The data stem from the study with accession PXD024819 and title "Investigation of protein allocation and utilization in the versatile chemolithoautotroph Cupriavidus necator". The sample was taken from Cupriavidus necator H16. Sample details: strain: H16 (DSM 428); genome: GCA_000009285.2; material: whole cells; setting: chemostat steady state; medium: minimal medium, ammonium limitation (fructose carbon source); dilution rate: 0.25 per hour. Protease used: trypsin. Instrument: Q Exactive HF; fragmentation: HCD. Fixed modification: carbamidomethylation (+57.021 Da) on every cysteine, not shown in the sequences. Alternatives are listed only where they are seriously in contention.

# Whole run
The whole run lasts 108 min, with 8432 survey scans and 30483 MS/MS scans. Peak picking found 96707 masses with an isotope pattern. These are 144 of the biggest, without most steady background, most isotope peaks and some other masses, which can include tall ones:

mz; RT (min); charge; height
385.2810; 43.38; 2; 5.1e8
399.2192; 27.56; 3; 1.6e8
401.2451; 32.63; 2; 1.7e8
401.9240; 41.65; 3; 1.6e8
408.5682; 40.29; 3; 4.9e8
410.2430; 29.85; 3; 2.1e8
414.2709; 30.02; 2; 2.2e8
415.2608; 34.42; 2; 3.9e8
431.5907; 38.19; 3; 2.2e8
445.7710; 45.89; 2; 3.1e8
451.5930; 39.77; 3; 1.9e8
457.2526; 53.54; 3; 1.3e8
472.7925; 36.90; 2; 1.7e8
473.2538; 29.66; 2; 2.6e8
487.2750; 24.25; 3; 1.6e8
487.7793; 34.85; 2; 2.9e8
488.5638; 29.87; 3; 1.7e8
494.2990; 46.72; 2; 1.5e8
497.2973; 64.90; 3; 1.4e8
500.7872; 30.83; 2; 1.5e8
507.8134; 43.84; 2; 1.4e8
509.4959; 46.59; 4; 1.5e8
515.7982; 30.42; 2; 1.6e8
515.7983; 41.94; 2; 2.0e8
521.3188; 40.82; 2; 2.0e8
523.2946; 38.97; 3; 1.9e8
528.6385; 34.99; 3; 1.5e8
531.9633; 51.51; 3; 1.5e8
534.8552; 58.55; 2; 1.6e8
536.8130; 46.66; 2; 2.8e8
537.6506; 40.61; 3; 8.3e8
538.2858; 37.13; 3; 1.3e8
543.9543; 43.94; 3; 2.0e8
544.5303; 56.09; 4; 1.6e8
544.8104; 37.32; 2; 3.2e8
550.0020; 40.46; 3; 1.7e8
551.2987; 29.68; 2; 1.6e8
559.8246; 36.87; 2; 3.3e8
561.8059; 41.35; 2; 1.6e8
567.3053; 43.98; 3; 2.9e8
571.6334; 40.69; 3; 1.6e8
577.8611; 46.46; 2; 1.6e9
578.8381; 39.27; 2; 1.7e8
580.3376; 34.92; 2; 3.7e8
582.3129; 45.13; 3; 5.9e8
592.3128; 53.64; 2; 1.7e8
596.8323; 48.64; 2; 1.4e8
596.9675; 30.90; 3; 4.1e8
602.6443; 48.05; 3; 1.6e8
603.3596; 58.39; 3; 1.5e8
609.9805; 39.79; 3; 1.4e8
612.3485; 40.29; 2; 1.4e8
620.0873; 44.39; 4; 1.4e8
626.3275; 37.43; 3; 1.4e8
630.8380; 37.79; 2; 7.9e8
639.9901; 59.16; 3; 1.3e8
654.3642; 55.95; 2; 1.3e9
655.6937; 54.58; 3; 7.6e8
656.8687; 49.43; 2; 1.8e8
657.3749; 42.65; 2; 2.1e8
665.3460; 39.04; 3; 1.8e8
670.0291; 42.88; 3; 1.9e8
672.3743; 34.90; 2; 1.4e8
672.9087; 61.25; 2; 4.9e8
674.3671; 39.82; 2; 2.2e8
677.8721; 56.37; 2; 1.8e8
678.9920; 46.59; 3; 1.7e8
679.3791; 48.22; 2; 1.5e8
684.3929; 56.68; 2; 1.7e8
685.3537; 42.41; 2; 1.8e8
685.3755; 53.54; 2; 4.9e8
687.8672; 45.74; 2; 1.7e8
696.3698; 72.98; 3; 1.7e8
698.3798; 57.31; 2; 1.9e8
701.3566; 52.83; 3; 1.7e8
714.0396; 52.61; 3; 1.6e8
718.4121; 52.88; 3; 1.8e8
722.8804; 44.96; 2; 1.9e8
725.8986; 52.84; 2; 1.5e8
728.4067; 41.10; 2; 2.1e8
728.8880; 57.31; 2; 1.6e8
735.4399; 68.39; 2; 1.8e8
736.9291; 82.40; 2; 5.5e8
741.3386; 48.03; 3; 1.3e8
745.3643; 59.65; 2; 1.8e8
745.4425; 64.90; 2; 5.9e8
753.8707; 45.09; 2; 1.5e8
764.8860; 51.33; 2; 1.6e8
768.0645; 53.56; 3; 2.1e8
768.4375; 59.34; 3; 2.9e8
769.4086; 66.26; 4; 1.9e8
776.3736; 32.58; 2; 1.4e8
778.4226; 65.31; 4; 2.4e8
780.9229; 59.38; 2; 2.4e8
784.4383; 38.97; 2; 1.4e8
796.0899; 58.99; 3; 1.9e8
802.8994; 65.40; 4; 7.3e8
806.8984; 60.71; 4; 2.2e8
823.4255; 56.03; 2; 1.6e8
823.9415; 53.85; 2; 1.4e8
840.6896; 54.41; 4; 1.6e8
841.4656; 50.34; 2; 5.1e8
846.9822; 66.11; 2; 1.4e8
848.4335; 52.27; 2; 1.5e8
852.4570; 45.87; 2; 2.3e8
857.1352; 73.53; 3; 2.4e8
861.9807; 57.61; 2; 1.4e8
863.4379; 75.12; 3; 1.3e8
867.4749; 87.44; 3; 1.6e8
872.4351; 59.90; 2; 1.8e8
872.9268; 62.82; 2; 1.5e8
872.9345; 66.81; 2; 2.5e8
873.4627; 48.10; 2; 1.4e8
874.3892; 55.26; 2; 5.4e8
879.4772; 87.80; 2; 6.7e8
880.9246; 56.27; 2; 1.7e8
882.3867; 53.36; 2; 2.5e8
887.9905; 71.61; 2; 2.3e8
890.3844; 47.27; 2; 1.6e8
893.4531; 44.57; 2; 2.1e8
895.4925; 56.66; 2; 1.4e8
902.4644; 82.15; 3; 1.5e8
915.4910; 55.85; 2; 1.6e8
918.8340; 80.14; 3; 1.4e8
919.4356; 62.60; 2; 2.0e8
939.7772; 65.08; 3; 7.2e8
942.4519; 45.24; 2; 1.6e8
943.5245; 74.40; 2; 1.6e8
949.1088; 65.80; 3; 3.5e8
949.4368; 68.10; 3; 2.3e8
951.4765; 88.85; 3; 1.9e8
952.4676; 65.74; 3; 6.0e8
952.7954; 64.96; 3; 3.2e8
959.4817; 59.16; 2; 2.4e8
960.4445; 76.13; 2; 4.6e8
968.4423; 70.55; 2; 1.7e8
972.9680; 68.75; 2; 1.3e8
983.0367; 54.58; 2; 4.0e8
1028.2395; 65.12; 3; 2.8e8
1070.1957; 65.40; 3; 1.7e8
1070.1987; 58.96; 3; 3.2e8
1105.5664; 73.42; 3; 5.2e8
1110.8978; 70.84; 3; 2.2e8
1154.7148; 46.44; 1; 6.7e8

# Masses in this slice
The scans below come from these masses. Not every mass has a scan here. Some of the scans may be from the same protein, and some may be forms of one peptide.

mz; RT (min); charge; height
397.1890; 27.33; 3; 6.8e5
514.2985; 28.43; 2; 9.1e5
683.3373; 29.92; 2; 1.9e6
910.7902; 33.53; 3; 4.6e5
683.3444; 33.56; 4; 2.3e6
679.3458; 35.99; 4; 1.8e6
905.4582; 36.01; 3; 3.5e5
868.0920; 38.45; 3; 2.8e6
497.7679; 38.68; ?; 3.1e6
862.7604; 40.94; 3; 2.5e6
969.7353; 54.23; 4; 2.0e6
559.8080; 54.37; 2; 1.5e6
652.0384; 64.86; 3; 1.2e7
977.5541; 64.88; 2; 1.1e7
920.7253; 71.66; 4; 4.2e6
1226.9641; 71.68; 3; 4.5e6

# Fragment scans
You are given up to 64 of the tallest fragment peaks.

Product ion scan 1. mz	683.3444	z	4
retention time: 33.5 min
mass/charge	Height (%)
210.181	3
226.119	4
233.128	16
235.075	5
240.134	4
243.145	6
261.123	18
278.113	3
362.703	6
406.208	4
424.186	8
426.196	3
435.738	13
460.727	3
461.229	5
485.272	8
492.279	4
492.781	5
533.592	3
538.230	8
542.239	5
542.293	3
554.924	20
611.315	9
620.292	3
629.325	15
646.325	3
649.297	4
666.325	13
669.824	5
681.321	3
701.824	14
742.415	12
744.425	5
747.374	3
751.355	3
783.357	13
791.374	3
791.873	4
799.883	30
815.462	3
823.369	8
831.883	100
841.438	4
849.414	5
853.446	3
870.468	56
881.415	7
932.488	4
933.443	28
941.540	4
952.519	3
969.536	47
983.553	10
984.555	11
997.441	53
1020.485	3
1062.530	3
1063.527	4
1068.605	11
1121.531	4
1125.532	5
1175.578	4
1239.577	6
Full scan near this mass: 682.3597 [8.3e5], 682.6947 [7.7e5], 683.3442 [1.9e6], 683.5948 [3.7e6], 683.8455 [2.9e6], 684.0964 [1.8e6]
Peptide call: KVGADASLQVVPYYNKPTQEGM[Oxidation]YR (firm)
From: 4-hydroxy-tetrahydrodipicolinate synthase (dapA, Q0KCC6)
Fragment matches:
y13^2+	831.883
b9	870.468
y8	997.441
b10	969.536
y13-64^2+	799.883
y8-64	933.443
y13^3+	554.924
int PY	261.123
int PY-28	233.128
b7	629.325
y11^2+	701.824
b9^2+	435.738
int PYYNK	666.325
y12^2+	783.357
b8	742.415
b11	1068.605
b7-18	611.315
b10^2+	485.272
int PYY	424.186
int PYYN	538.230
y13-17^2+	823.369
y14^2+	881.415
b8-18^2+	362.703
y10	1239.577
int NK	243.145
y9	1125.532
y14-64^2+	849.414
y11-64^2+	669.824
y4	542.239
int YNK	406.208
y10-64	1175.578
a10	941.540
b6	542.293
y12-64^2+	751.355
y10^2+	620.292
int YN	278.113
b9-17	853.446

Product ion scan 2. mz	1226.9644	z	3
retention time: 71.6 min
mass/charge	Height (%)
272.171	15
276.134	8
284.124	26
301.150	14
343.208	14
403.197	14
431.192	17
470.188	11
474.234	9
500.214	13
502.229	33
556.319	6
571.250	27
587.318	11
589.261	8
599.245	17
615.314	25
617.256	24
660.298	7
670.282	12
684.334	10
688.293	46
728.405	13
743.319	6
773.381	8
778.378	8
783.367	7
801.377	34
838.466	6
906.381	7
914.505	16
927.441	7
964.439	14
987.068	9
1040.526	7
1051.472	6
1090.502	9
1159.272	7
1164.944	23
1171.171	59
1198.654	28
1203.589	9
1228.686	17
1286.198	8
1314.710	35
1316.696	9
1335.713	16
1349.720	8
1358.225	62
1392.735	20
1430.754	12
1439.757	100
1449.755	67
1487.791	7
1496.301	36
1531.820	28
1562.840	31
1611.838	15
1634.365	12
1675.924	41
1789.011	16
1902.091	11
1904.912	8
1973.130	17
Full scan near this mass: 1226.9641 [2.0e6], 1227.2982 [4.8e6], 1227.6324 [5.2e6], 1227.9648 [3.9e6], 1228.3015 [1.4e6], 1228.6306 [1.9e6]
Peptide call: DAPEGFAIYSGDDPTAVALILLGGHGNISVTANVAPR (firm)
From: 4-hydroxy-tetrahydrodipicolinate synthase (dapA, Q0KCC6)
Fragment matches:
y29^2+	1439.757
y15	1449.755
y28^2+	1358.225
y24^2+	1171.171
b7	688.293
y17	1675.924
y30^2+	1496.301
y27^2+	1314.710
b8	801.377
int PEGFA	502.229
y16	1562.840
y31^2+	1531.820
y12	1198.654
b3	284.124
int PEGFAI	615.314
b6	617.256
y35^3+	1164.944
y14	1392.735
y25^2+	1228.686
int PEGF	431.192
y20	1973.130
b6-18	599.245
y9	914.505
y18	1789.011
y13	1335.713
y2	272.171
b9	964.439
y3	343.208
y7	728.405
b7-18	670.282
y29-18^2+	1430.754
y19	1902.091
b5	470.188
y20^2+	987.068
int GFA	276.134
a6	589.261
y26^2+	1286.198
a8	773.381
y28-17^2+	1349.720
b8-18	783.367
y30-17^2+	1487.791
a7	660.298
b10	1051.472
y17^2+	838.466
y5	556.319

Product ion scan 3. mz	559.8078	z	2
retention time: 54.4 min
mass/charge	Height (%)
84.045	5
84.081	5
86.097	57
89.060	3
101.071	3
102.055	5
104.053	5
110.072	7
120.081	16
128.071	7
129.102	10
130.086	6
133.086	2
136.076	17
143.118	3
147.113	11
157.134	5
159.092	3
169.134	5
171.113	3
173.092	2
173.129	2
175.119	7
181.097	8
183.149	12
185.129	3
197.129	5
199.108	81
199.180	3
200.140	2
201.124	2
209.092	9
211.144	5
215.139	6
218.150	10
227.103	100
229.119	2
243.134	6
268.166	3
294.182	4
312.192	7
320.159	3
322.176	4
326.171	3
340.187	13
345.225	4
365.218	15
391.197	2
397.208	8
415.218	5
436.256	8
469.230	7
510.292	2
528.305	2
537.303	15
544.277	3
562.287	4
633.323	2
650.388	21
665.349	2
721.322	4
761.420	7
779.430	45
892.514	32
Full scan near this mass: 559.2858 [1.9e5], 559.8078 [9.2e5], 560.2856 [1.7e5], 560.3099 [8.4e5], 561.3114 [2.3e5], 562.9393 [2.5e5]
Peptide call: [Delta:H(2)C(2)]-EAIELTAFAK (good)
From: 4-hydroxy-tetrahydrodipicolinate synthase (dapA, Q0KCC6)
Fragment matches:
b2	227.103
a2	199.108
immonium L/I	86.097
y7	779.430
y8	892.514
y6	650.388
immonium F	120.081
y3	365.218
y5	537.303
b3	340.187
y1	147.113
y2	218.150
y1-18	129.102
b2-18	209.092
y4	436.256
b4	469.230
a1	128.071
y7-18	761.420
a3	312.192
int IE	243.134
int LT	215.139
y1-17	130.086
immonium E-18	84.045
immonium K-17	84.081
immonium E	102.055
int LT-18	197.129
int ELTA	415.218
int AI-28	157.134
b3-18	322.176
int AI	185.129
int TAF	320.159
int TAFA	391.197
y2-18	200.140
y2-17	201.124
b6-18	665.349
int TA	173.092

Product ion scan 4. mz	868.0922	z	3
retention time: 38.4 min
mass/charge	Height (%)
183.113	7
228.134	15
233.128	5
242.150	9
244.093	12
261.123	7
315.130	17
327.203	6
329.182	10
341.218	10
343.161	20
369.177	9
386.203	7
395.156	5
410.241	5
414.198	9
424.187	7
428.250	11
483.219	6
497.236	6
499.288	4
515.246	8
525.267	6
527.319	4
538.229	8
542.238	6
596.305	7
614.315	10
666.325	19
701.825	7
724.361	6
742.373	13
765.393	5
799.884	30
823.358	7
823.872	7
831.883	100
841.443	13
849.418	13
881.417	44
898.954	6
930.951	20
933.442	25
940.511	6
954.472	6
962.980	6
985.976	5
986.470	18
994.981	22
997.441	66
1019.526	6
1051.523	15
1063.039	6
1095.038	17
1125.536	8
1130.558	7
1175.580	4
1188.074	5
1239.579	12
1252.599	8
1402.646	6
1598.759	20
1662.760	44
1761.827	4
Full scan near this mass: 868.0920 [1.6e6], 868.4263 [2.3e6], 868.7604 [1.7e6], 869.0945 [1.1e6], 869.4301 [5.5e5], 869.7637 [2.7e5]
Against scan 1, this peptide measures about 128.09 Da lighter. The peaks in common include that scan's y4, y8, y9, y10, y11^2+, y13^2+ and y14^2+. Shifted by that mass: scan 1's b6 to 414.198 (b5 here), b8 to 614.315 (b7 here), b9 to 742.373 (b8 here), b10 to 841.443 (b9 here), b11 to 940.511 (b10 here).
Peptide call: VGADASLQVVPYYNKPTQEGM[Oxidation]YR (firm)
From: 4-hydroxy-tetrahydrodipicolinate synthase (dapA, Q0KCC6)
Fragment matches:
y13^2+	831.883
y8	997.441
y13	1662.760
y14^2+	881.417
y13-64^2+	799.884
y8-64	933.442
y16^2+	994.981
y13-64	1598.759
y15^2+	930.951
b4	343.161
int PYYNK	666.325
y16-17^2+	986.470
y18^2+	1095.038
int QEG	315.130
y17^2+	1051.523
b3	228.134
y14-64^2+	849.418
b9	841.443
b8	742.373
y10	1239.579
int GAD	244.093
int SLQV	428.250
b7	614.315
int SLQ	329.182
int LQV	341.218
int LQ	242.150
b5	414.198
int PYYN	538.229
y9	1125.536
a5	386.203
int PY	261.123
y11^2+	701.825
b7-18	596.305
y19^2+	1130.558
int PYY	424.187
b6-18	483.219
b10	940.511
y11	1402.646
b8-18	724.361
y16-64^2+	962.980
int QVV	327.203
y17-64^2+	1019.526
y4	542.238
y18-64^2+	1063.039
y15-64^2+	898.954
y20^2+	1188.074
int PY-28	233.128
y16-18^2+	985.976
y10-64	1175.580
y14	1761.827

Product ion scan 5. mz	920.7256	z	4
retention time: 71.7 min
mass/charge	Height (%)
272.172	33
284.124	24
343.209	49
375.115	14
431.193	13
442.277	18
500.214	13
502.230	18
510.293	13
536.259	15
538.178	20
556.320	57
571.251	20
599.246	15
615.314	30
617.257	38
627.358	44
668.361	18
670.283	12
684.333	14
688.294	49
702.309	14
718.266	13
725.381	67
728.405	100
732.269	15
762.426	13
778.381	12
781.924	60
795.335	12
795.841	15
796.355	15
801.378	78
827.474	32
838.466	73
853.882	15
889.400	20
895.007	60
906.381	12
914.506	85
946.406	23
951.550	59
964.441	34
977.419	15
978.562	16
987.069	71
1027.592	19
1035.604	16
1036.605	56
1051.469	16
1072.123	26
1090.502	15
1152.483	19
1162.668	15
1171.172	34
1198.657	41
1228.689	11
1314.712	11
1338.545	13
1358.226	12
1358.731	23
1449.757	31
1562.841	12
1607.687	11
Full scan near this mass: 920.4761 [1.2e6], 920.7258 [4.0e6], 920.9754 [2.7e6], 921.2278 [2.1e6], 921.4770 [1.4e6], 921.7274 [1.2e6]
Peptide call: DAPEGFAIYSGDDPTAVALILLGGHGNISVTANVAPR selected as M+1 (firm)
From: 4-hydroxy-tetrahydrodipicolinate synthase (dapA, Q0KCC6)
Fragment matches:
y7	728.405
y9	914.506
b8	801.378
y17^2+	838.466
y20^2+	987.069
y15^2+	725.381
y16^2+	781.924
y18^2+	895.007
y19^2+	951.550
y5	556.320
y21^2+	1036.605
y3	343.209
b7	688.294
y6	627.358
y12	1198.657
b6	617.257
y24^2+	1171.172
b9	964.441
y2	272.172
y8	827.474
y15	1449.757
int PEGFAI	615.314
y22^2+	1072.123
b3	284.124
y28^2+ 13C	1358.731
y10	1027.592
int PEGFA	502.230
y13^2+	668.361
y4	442.277
y20-17^2+	978.562
b10	1051.469
y24-17^2+	1162.668
b6-18	599.246
int SGDD	375.115
b13	1338.545
int PEGF	431.193
y16	1562.841
b7-18	670.283
y28^2+	1358.226
b16	1607.687
y25^2+	1228.689
y27^2+	1314.712

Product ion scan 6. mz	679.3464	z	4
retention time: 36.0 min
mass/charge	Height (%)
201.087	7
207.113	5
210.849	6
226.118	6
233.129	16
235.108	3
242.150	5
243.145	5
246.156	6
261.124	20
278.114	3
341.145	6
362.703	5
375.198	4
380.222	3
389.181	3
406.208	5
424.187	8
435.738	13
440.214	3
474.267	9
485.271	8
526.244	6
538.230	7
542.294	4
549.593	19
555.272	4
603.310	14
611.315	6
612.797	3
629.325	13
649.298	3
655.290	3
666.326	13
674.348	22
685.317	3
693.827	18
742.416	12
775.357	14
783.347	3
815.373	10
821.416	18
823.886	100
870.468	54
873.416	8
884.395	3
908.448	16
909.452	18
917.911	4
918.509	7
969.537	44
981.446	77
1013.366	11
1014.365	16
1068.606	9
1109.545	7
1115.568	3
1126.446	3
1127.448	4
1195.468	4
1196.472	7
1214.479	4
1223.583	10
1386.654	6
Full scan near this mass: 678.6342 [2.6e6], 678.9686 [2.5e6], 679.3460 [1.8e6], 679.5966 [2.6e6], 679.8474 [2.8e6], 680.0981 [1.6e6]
Relative to scan 1, this peptide measures about 15.99 Da lighter. The peaks in common include scan 1's b6, b7, b8, b9, b9^2+, b10, b10^2+ and b11. Moved by the same mass, divided by the ion's charge: scan 1's y4 to 526.244, y8 to 981.446, y9 to 1109.545, y10 to 1223.583, y11^2+ to 693.827.
Peptide call: KVGADASLQVVPYYNKPTQEGMYR (firm)
From: 4-hydroxy-tetrahydrodipicolinate synthase (dapA, Q0KCC6)
Fragment matches:
y13^2+	823.886
y8	981.446
b9	870.468
b10	969.537
int PY	261.124
y13^3+	549.593
y11^2+	693.827
int PY-28	233.129
y12^2+	775.357
b7	629.325
b9^2+	435.738
int PYYNK	666.326
b8	742.416
y13-17^2+	815.373
y10	1223.583
b11	1068.606
b10^2+	485.271
int PYY	424.187
y14^2+	873.416
y9	1109.545
int PYYN	538.230
b7-18	611.315
y11	1386.654
y4	526.244
int YNK	406.208
b8-18^2+	362.703
int LQ	242.150
int NK	243.145
y9^2+	555.272
b6	542.294
y5	655.290
y11-17^2+	685.317
y7	884.395
y6	783.347
int YN	278.114
Likely co-fragmented peptide: AEMGEHDENISFAEVEAR, charge 3, m/z 678.63; its peaks: b2 201.087, y2 246.156, y3 375.198, y4 474.267, y5 603.310, y6 674.348, y7 821.416, y8 908.448, b9 1013.366, b10 1126.446

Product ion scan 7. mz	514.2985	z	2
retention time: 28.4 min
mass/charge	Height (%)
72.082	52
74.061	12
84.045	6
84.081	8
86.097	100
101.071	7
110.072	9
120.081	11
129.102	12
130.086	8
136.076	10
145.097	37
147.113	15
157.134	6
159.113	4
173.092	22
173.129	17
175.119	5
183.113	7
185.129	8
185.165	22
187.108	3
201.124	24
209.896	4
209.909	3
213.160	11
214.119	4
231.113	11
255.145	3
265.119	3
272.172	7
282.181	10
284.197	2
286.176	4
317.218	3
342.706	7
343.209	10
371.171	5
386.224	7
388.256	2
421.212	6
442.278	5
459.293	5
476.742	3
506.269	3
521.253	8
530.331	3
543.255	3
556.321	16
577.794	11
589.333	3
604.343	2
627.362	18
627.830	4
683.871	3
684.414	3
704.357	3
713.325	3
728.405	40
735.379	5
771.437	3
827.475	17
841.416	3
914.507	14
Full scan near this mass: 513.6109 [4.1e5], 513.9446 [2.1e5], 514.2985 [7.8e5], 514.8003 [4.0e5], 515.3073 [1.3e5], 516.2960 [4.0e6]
Against scan 2, the neutral mass is about 2651.29 Da lighter. Recurring here: scan 2's y2, y3, y5, y7 and y9.
Peptide call: ISVTANVAPR (firm)
From: 4-hydroxy-tetrahydrodipicolinate synthase (dapA, Q0KCC6)
Fragment matches:
immonium L/I	86.097
immonium V	72.082
y7	728.405
int TA-28	145.097
b2	201.124
int TA	173.092
y6	627.362
y8	827.475
a2	173.129
y5	556.321
y9	914.507
immonium T	74.061
y3	343.209
b3-18	282.181
y2	272.172
b2-18	183.113
y4	442.278
y1	175.119
int SV-28	159.113
int NV	214.119
int SV	187.108
y2-17	255.145

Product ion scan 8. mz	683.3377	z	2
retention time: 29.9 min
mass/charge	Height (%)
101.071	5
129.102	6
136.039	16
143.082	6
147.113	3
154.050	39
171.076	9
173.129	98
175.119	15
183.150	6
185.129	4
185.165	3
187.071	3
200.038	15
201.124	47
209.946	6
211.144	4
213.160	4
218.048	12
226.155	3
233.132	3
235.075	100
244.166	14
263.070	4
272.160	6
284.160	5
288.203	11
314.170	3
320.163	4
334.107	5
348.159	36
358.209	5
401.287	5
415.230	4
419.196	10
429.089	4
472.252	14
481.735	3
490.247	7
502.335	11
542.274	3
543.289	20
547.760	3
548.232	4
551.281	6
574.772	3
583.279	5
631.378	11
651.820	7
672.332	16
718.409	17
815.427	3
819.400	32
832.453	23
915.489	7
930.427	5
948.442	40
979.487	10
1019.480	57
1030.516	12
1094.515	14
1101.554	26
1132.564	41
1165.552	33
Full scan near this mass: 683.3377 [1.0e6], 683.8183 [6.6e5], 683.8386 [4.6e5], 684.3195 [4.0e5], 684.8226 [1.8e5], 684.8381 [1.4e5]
Peptide call: TVADM[Oxidation]NSETILR (firm)
From: 4-hydroxy-tetrahydrodipicolinate synthase (dapA, Q0KCC6)
Fragment matches:
a2	173.129
b2	201.124
y10	1165.552
y10-64	1101.554
y7	832.453
y6	718.409
y1	175.119
y9	1094.515
a3	244.166
y9-64	1030.516
y5	631.378
y2	288.203
y4	502.335
y8	979.487
y8-64	915.489
y8^2+	490.247
y10-64^2+	551.281
b3	272.160
y3	401.287
y10^2+	583.279
int ADM[Oxidation]	334.107
y7-17	815.427
y8-17^2+	481.735
y10-17^2+	574.772
y9^2+	547.760
Likely co-fragmented peptide: SM[Oxidation]IAEFEAGGNPK, charge 2, m/z 683.82; its peaks: y1 147.113, b2 235.075, b3 348.159, y3 358.209, y4 415.230, b4 419.196, y5 472.252, y6 543.289, y7 672.332, y8 819.400, y9 948.442, y10 1019.480, y11 1132.564

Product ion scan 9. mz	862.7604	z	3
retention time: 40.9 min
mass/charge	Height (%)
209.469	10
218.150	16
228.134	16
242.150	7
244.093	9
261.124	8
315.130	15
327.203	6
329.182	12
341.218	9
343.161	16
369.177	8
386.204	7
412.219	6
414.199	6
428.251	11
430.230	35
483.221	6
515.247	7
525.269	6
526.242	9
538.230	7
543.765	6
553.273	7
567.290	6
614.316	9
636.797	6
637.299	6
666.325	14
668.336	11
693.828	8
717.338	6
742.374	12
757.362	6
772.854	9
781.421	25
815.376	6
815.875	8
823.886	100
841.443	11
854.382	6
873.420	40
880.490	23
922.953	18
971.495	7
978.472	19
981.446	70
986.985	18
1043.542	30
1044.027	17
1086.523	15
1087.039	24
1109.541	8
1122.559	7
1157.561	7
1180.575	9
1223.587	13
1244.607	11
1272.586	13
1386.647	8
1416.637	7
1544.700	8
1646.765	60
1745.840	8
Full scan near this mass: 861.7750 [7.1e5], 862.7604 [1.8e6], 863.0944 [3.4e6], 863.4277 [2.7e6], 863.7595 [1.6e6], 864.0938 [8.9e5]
Relative to scan 4, this peptide measures about 16.00 Da lighter. Shared peaks include scan 4's b3, b4, b5, b7, b8 and b9. Shifted by that mass: that scan's y4 to 526.242, y8 to 981.446, y9 to 1109.541, y10 to 1223.587, y11 to 1386.647.
Peptide call: VGADASLQVVPYYNKPTQEGMYR (firm)
From: 4-hydroxy-tetrahydrodipicolinate synthase (dapA, Q0KCC6)
Fragment matches:
y13^2+	823.886
y8	981.446
y13	1646.765
y14^2+	873.420
y18^2+	1087.039
y16-17^2+	978.472
y15^2+	922.953
y16^2+	986.985
b3	228.134
b4	343.161
int QEG	315.130
int PYYNK	666.325
y10	1223.587
int SLQ	329.182
b8	742.374
b9	841.443
int SLQV	428.251
int LQV	341.218
int GAD	244.093
y4	526.242
b7	614.316
y9	1109.541
y13-17^2+ 13C	815.875
y11	1386.647
y14	1745.840
y11^2+	693.828
int PY	261.124
a5	386.204
int LQ	242.150
y19^2+	1122.559
int PYYN	538.230
y13-17^2+	815.376
int QVV	327.203
b5	414.199
b6-18	483.221

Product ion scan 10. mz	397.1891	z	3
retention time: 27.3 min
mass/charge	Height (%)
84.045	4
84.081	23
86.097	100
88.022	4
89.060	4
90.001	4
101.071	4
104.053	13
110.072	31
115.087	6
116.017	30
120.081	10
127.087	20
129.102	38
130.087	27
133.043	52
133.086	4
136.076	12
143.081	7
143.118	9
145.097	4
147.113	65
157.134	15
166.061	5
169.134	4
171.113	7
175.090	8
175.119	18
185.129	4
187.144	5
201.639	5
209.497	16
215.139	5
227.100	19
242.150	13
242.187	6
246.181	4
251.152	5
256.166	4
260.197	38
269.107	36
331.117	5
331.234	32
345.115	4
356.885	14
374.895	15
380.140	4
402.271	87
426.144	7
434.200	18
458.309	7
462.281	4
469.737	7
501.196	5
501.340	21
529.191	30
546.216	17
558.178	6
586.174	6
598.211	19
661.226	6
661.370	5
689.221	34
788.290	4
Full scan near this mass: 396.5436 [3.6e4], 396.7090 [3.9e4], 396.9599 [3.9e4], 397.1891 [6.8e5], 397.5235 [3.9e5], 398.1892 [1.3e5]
Peptide call: MHEMCVAALK (firm)
From: 4-hydroxy-tetrahydrodipicolinate synthase (dapA, Q0KCC6)
Fragment matches:
immonium L/I	86.097
y4	402.271
y1	147.113
immonium C(cam)	133.043
y2	260.197
y1-18	129.102
b2	269.107
b5	689.221
y3	331.234
immonium H	110.072
b4	529.191
y1-17	130.087
immonium K-17	84.081
y5	501.340
int AL-28	157.134
immonium M	104.053
int VAA	242.150
int VA-28	143.118
int VA	171.113
int AA	143.081
a5	661.226
int HEMC	558.178
int AA-28	115.087
y2-18	242.187
y6	661.370
a4	501.196
y4^2+	201.639
b3-18	380.140
immonium E-18	84.045
b5^2+	345.115
int AL	185.129
b6	788.290
int AAL	256.166

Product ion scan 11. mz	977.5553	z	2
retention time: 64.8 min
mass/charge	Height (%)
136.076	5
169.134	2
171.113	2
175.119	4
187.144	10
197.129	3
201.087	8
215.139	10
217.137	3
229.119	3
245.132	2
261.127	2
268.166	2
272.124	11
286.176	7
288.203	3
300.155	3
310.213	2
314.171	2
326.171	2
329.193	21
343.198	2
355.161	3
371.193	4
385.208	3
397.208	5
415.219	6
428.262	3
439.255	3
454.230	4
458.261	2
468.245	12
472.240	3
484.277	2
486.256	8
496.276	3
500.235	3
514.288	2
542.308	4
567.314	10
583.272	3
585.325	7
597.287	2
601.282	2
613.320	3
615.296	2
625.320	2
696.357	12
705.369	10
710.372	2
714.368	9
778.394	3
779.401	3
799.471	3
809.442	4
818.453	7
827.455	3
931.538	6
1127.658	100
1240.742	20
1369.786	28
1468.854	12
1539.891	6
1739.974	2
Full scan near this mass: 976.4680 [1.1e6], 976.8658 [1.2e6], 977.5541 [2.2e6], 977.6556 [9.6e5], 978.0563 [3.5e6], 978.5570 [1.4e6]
Peptide call: TIAEAVELPVLLYNVPGR (firm)
From: 4-hydroxy-tetrahydrodipicolinate synthase (dapA, Q0KCC6)
Fragment matches:
y10	1127.658
y12	1369.786
y3	329.193
y11	1240.742
y13	1468.854
b7-18	696.357
b5-18	468.245
int AEA	272.124
b2	215.139
a2	187.144
y6	705.369
b6-18	567.314
b7	714.368
b5	486.256
int AE	201.087
y7	818.453
b3	286.176
b6	585.325
y14	1539.891
b4	415.219
y8	931.538
immonium Y	136.076
b4-18	397.208
y5	542.308
int AEAV	371.193
b8-18	809.442
y1	175.119
y4	428.262
int EAV	300.155
b8	827.455
int VE	229.119
int IAEA	385.208
b2-18	197.129
int VELP	439.255
int IAE	314.171
y16	1739.974
a5	458.261
b3-18	268.166
int AV	171.113
int LPV	310.213

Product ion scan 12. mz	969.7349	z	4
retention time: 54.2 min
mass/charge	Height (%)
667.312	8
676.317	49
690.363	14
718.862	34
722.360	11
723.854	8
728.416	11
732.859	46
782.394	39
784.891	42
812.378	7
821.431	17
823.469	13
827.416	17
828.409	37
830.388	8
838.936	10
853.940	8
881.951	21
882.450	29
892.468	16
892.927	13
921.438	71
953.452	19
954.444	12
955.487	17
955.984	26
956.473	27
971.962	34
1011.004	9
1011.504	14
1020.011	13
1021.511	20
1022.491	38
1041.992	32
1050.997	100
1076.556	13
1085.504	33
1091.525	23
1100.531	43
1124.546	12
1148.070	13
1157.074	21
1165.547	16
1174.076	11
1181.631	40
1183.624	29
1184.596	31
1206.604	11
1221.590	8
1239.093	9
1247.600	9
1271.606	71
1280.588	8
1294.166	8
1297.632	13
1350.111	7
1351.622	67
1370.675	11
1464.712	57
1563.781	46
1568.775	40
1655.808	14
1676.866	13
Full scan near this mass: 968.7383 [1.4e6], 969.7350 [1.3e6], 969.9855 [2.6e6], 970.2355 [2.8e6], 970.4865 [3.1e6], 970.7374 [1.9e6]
Peptide call: ALVDWHVAEGTDGIVIVGTTGESPTVSVEEHCELIR (firm)
From: 4-hydroxy-tetrahydrodipicolinate synthase (dapA, Q0KCC6)
Fragment matches:
y19^2+	1050.997
y16^2+	921.438
y10	1271.606
b13	1351.622
b14	1464.712
b13^2+	676.317
b15	1563.781
b14^2+	732.859
y20^2+	1100.531
y13^2+	784.891
y13	1568.775
b15^2+	782.394
y18^2+	1022.491
y14^2+	828.409
y17^2+	971.962
y8	1085.504
y19-18^2+	1041.992
y20-18^2+	1091.525
y21^2+	1157.074
b9	1021.511
y6	827.416
b7	821.431
b8	892.468
y14	1655.808
y5	690.363
b16	1676.866
y15^2+	892.927
y21-18^2+	1148.070
b6	722.360
y11	1370.675
y22^2+	1206.604
b16^2+	838.936
b26-18^2+	1294.166
b13-18^2+	667.312
b14-18^2+	723.854

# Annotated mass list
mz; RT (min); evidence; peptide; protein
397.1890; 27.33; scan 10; MHEMCVAALK; dapA
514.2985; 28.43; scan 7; ISVTANVAPR; dapA
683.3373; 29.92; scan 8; TVADM[Oxidation]NSETILR; dapA
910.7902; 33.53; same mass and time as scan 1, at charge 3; KVGADASLQVVPYYNKPTQEGM[Oxidation]YR; dapA
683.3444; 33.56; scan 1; KVGADASLQVVPYYNKPTQEGM[Oxidation]YR; dapA
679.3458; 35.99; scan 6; KVGADASLQVVPYYNKPTQEGMYR; dapA
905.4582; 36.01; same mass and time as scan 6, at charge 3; KVGADASLQVVPYYNKPTQEGMYR; dapA
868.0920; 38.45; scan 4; VGADASLQVVPYYNKPTQEGM[Oxidation]YR; dapA
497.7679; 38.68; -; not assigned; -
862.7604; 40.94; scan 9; VGADASLQVVPYYNKPTQEGMYR; dapA
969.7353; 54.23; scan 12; ALVDWHVAEGTDGIVIVGTTGESPTVSVEEHCELIR; dapA
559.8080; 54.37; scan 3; [Delta:H(2)C(2)]-EAIELTAFAK; dapA
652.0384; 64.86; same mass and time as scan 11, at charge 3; TIAEAVELPVLLYNVPGR; dapA
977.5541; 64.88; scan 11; TIAEAVELPVLLYNVPGR; dapA
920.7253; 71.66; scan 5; DAPEGFAIYSGDDPTAVALILLGGHGNISVTANVAPR selected as M+1; dapA
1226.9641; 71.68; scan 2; DAPEGFAIYSGDDPTAVALILLGGHGNISVTANVAPR; dapA

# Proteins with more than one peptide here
- Scans 1, 2, 3, 4, 5, 6, 7, 8, 9, 10, 11 and 12: 9 peptides of 4-hydroxy-tetrahydrodipicolinate synthase (dapA, Q0KCC6). These scans cover residues 28-63, 86-119, 123-152, 178-214 and 216-225 of its 294 residues.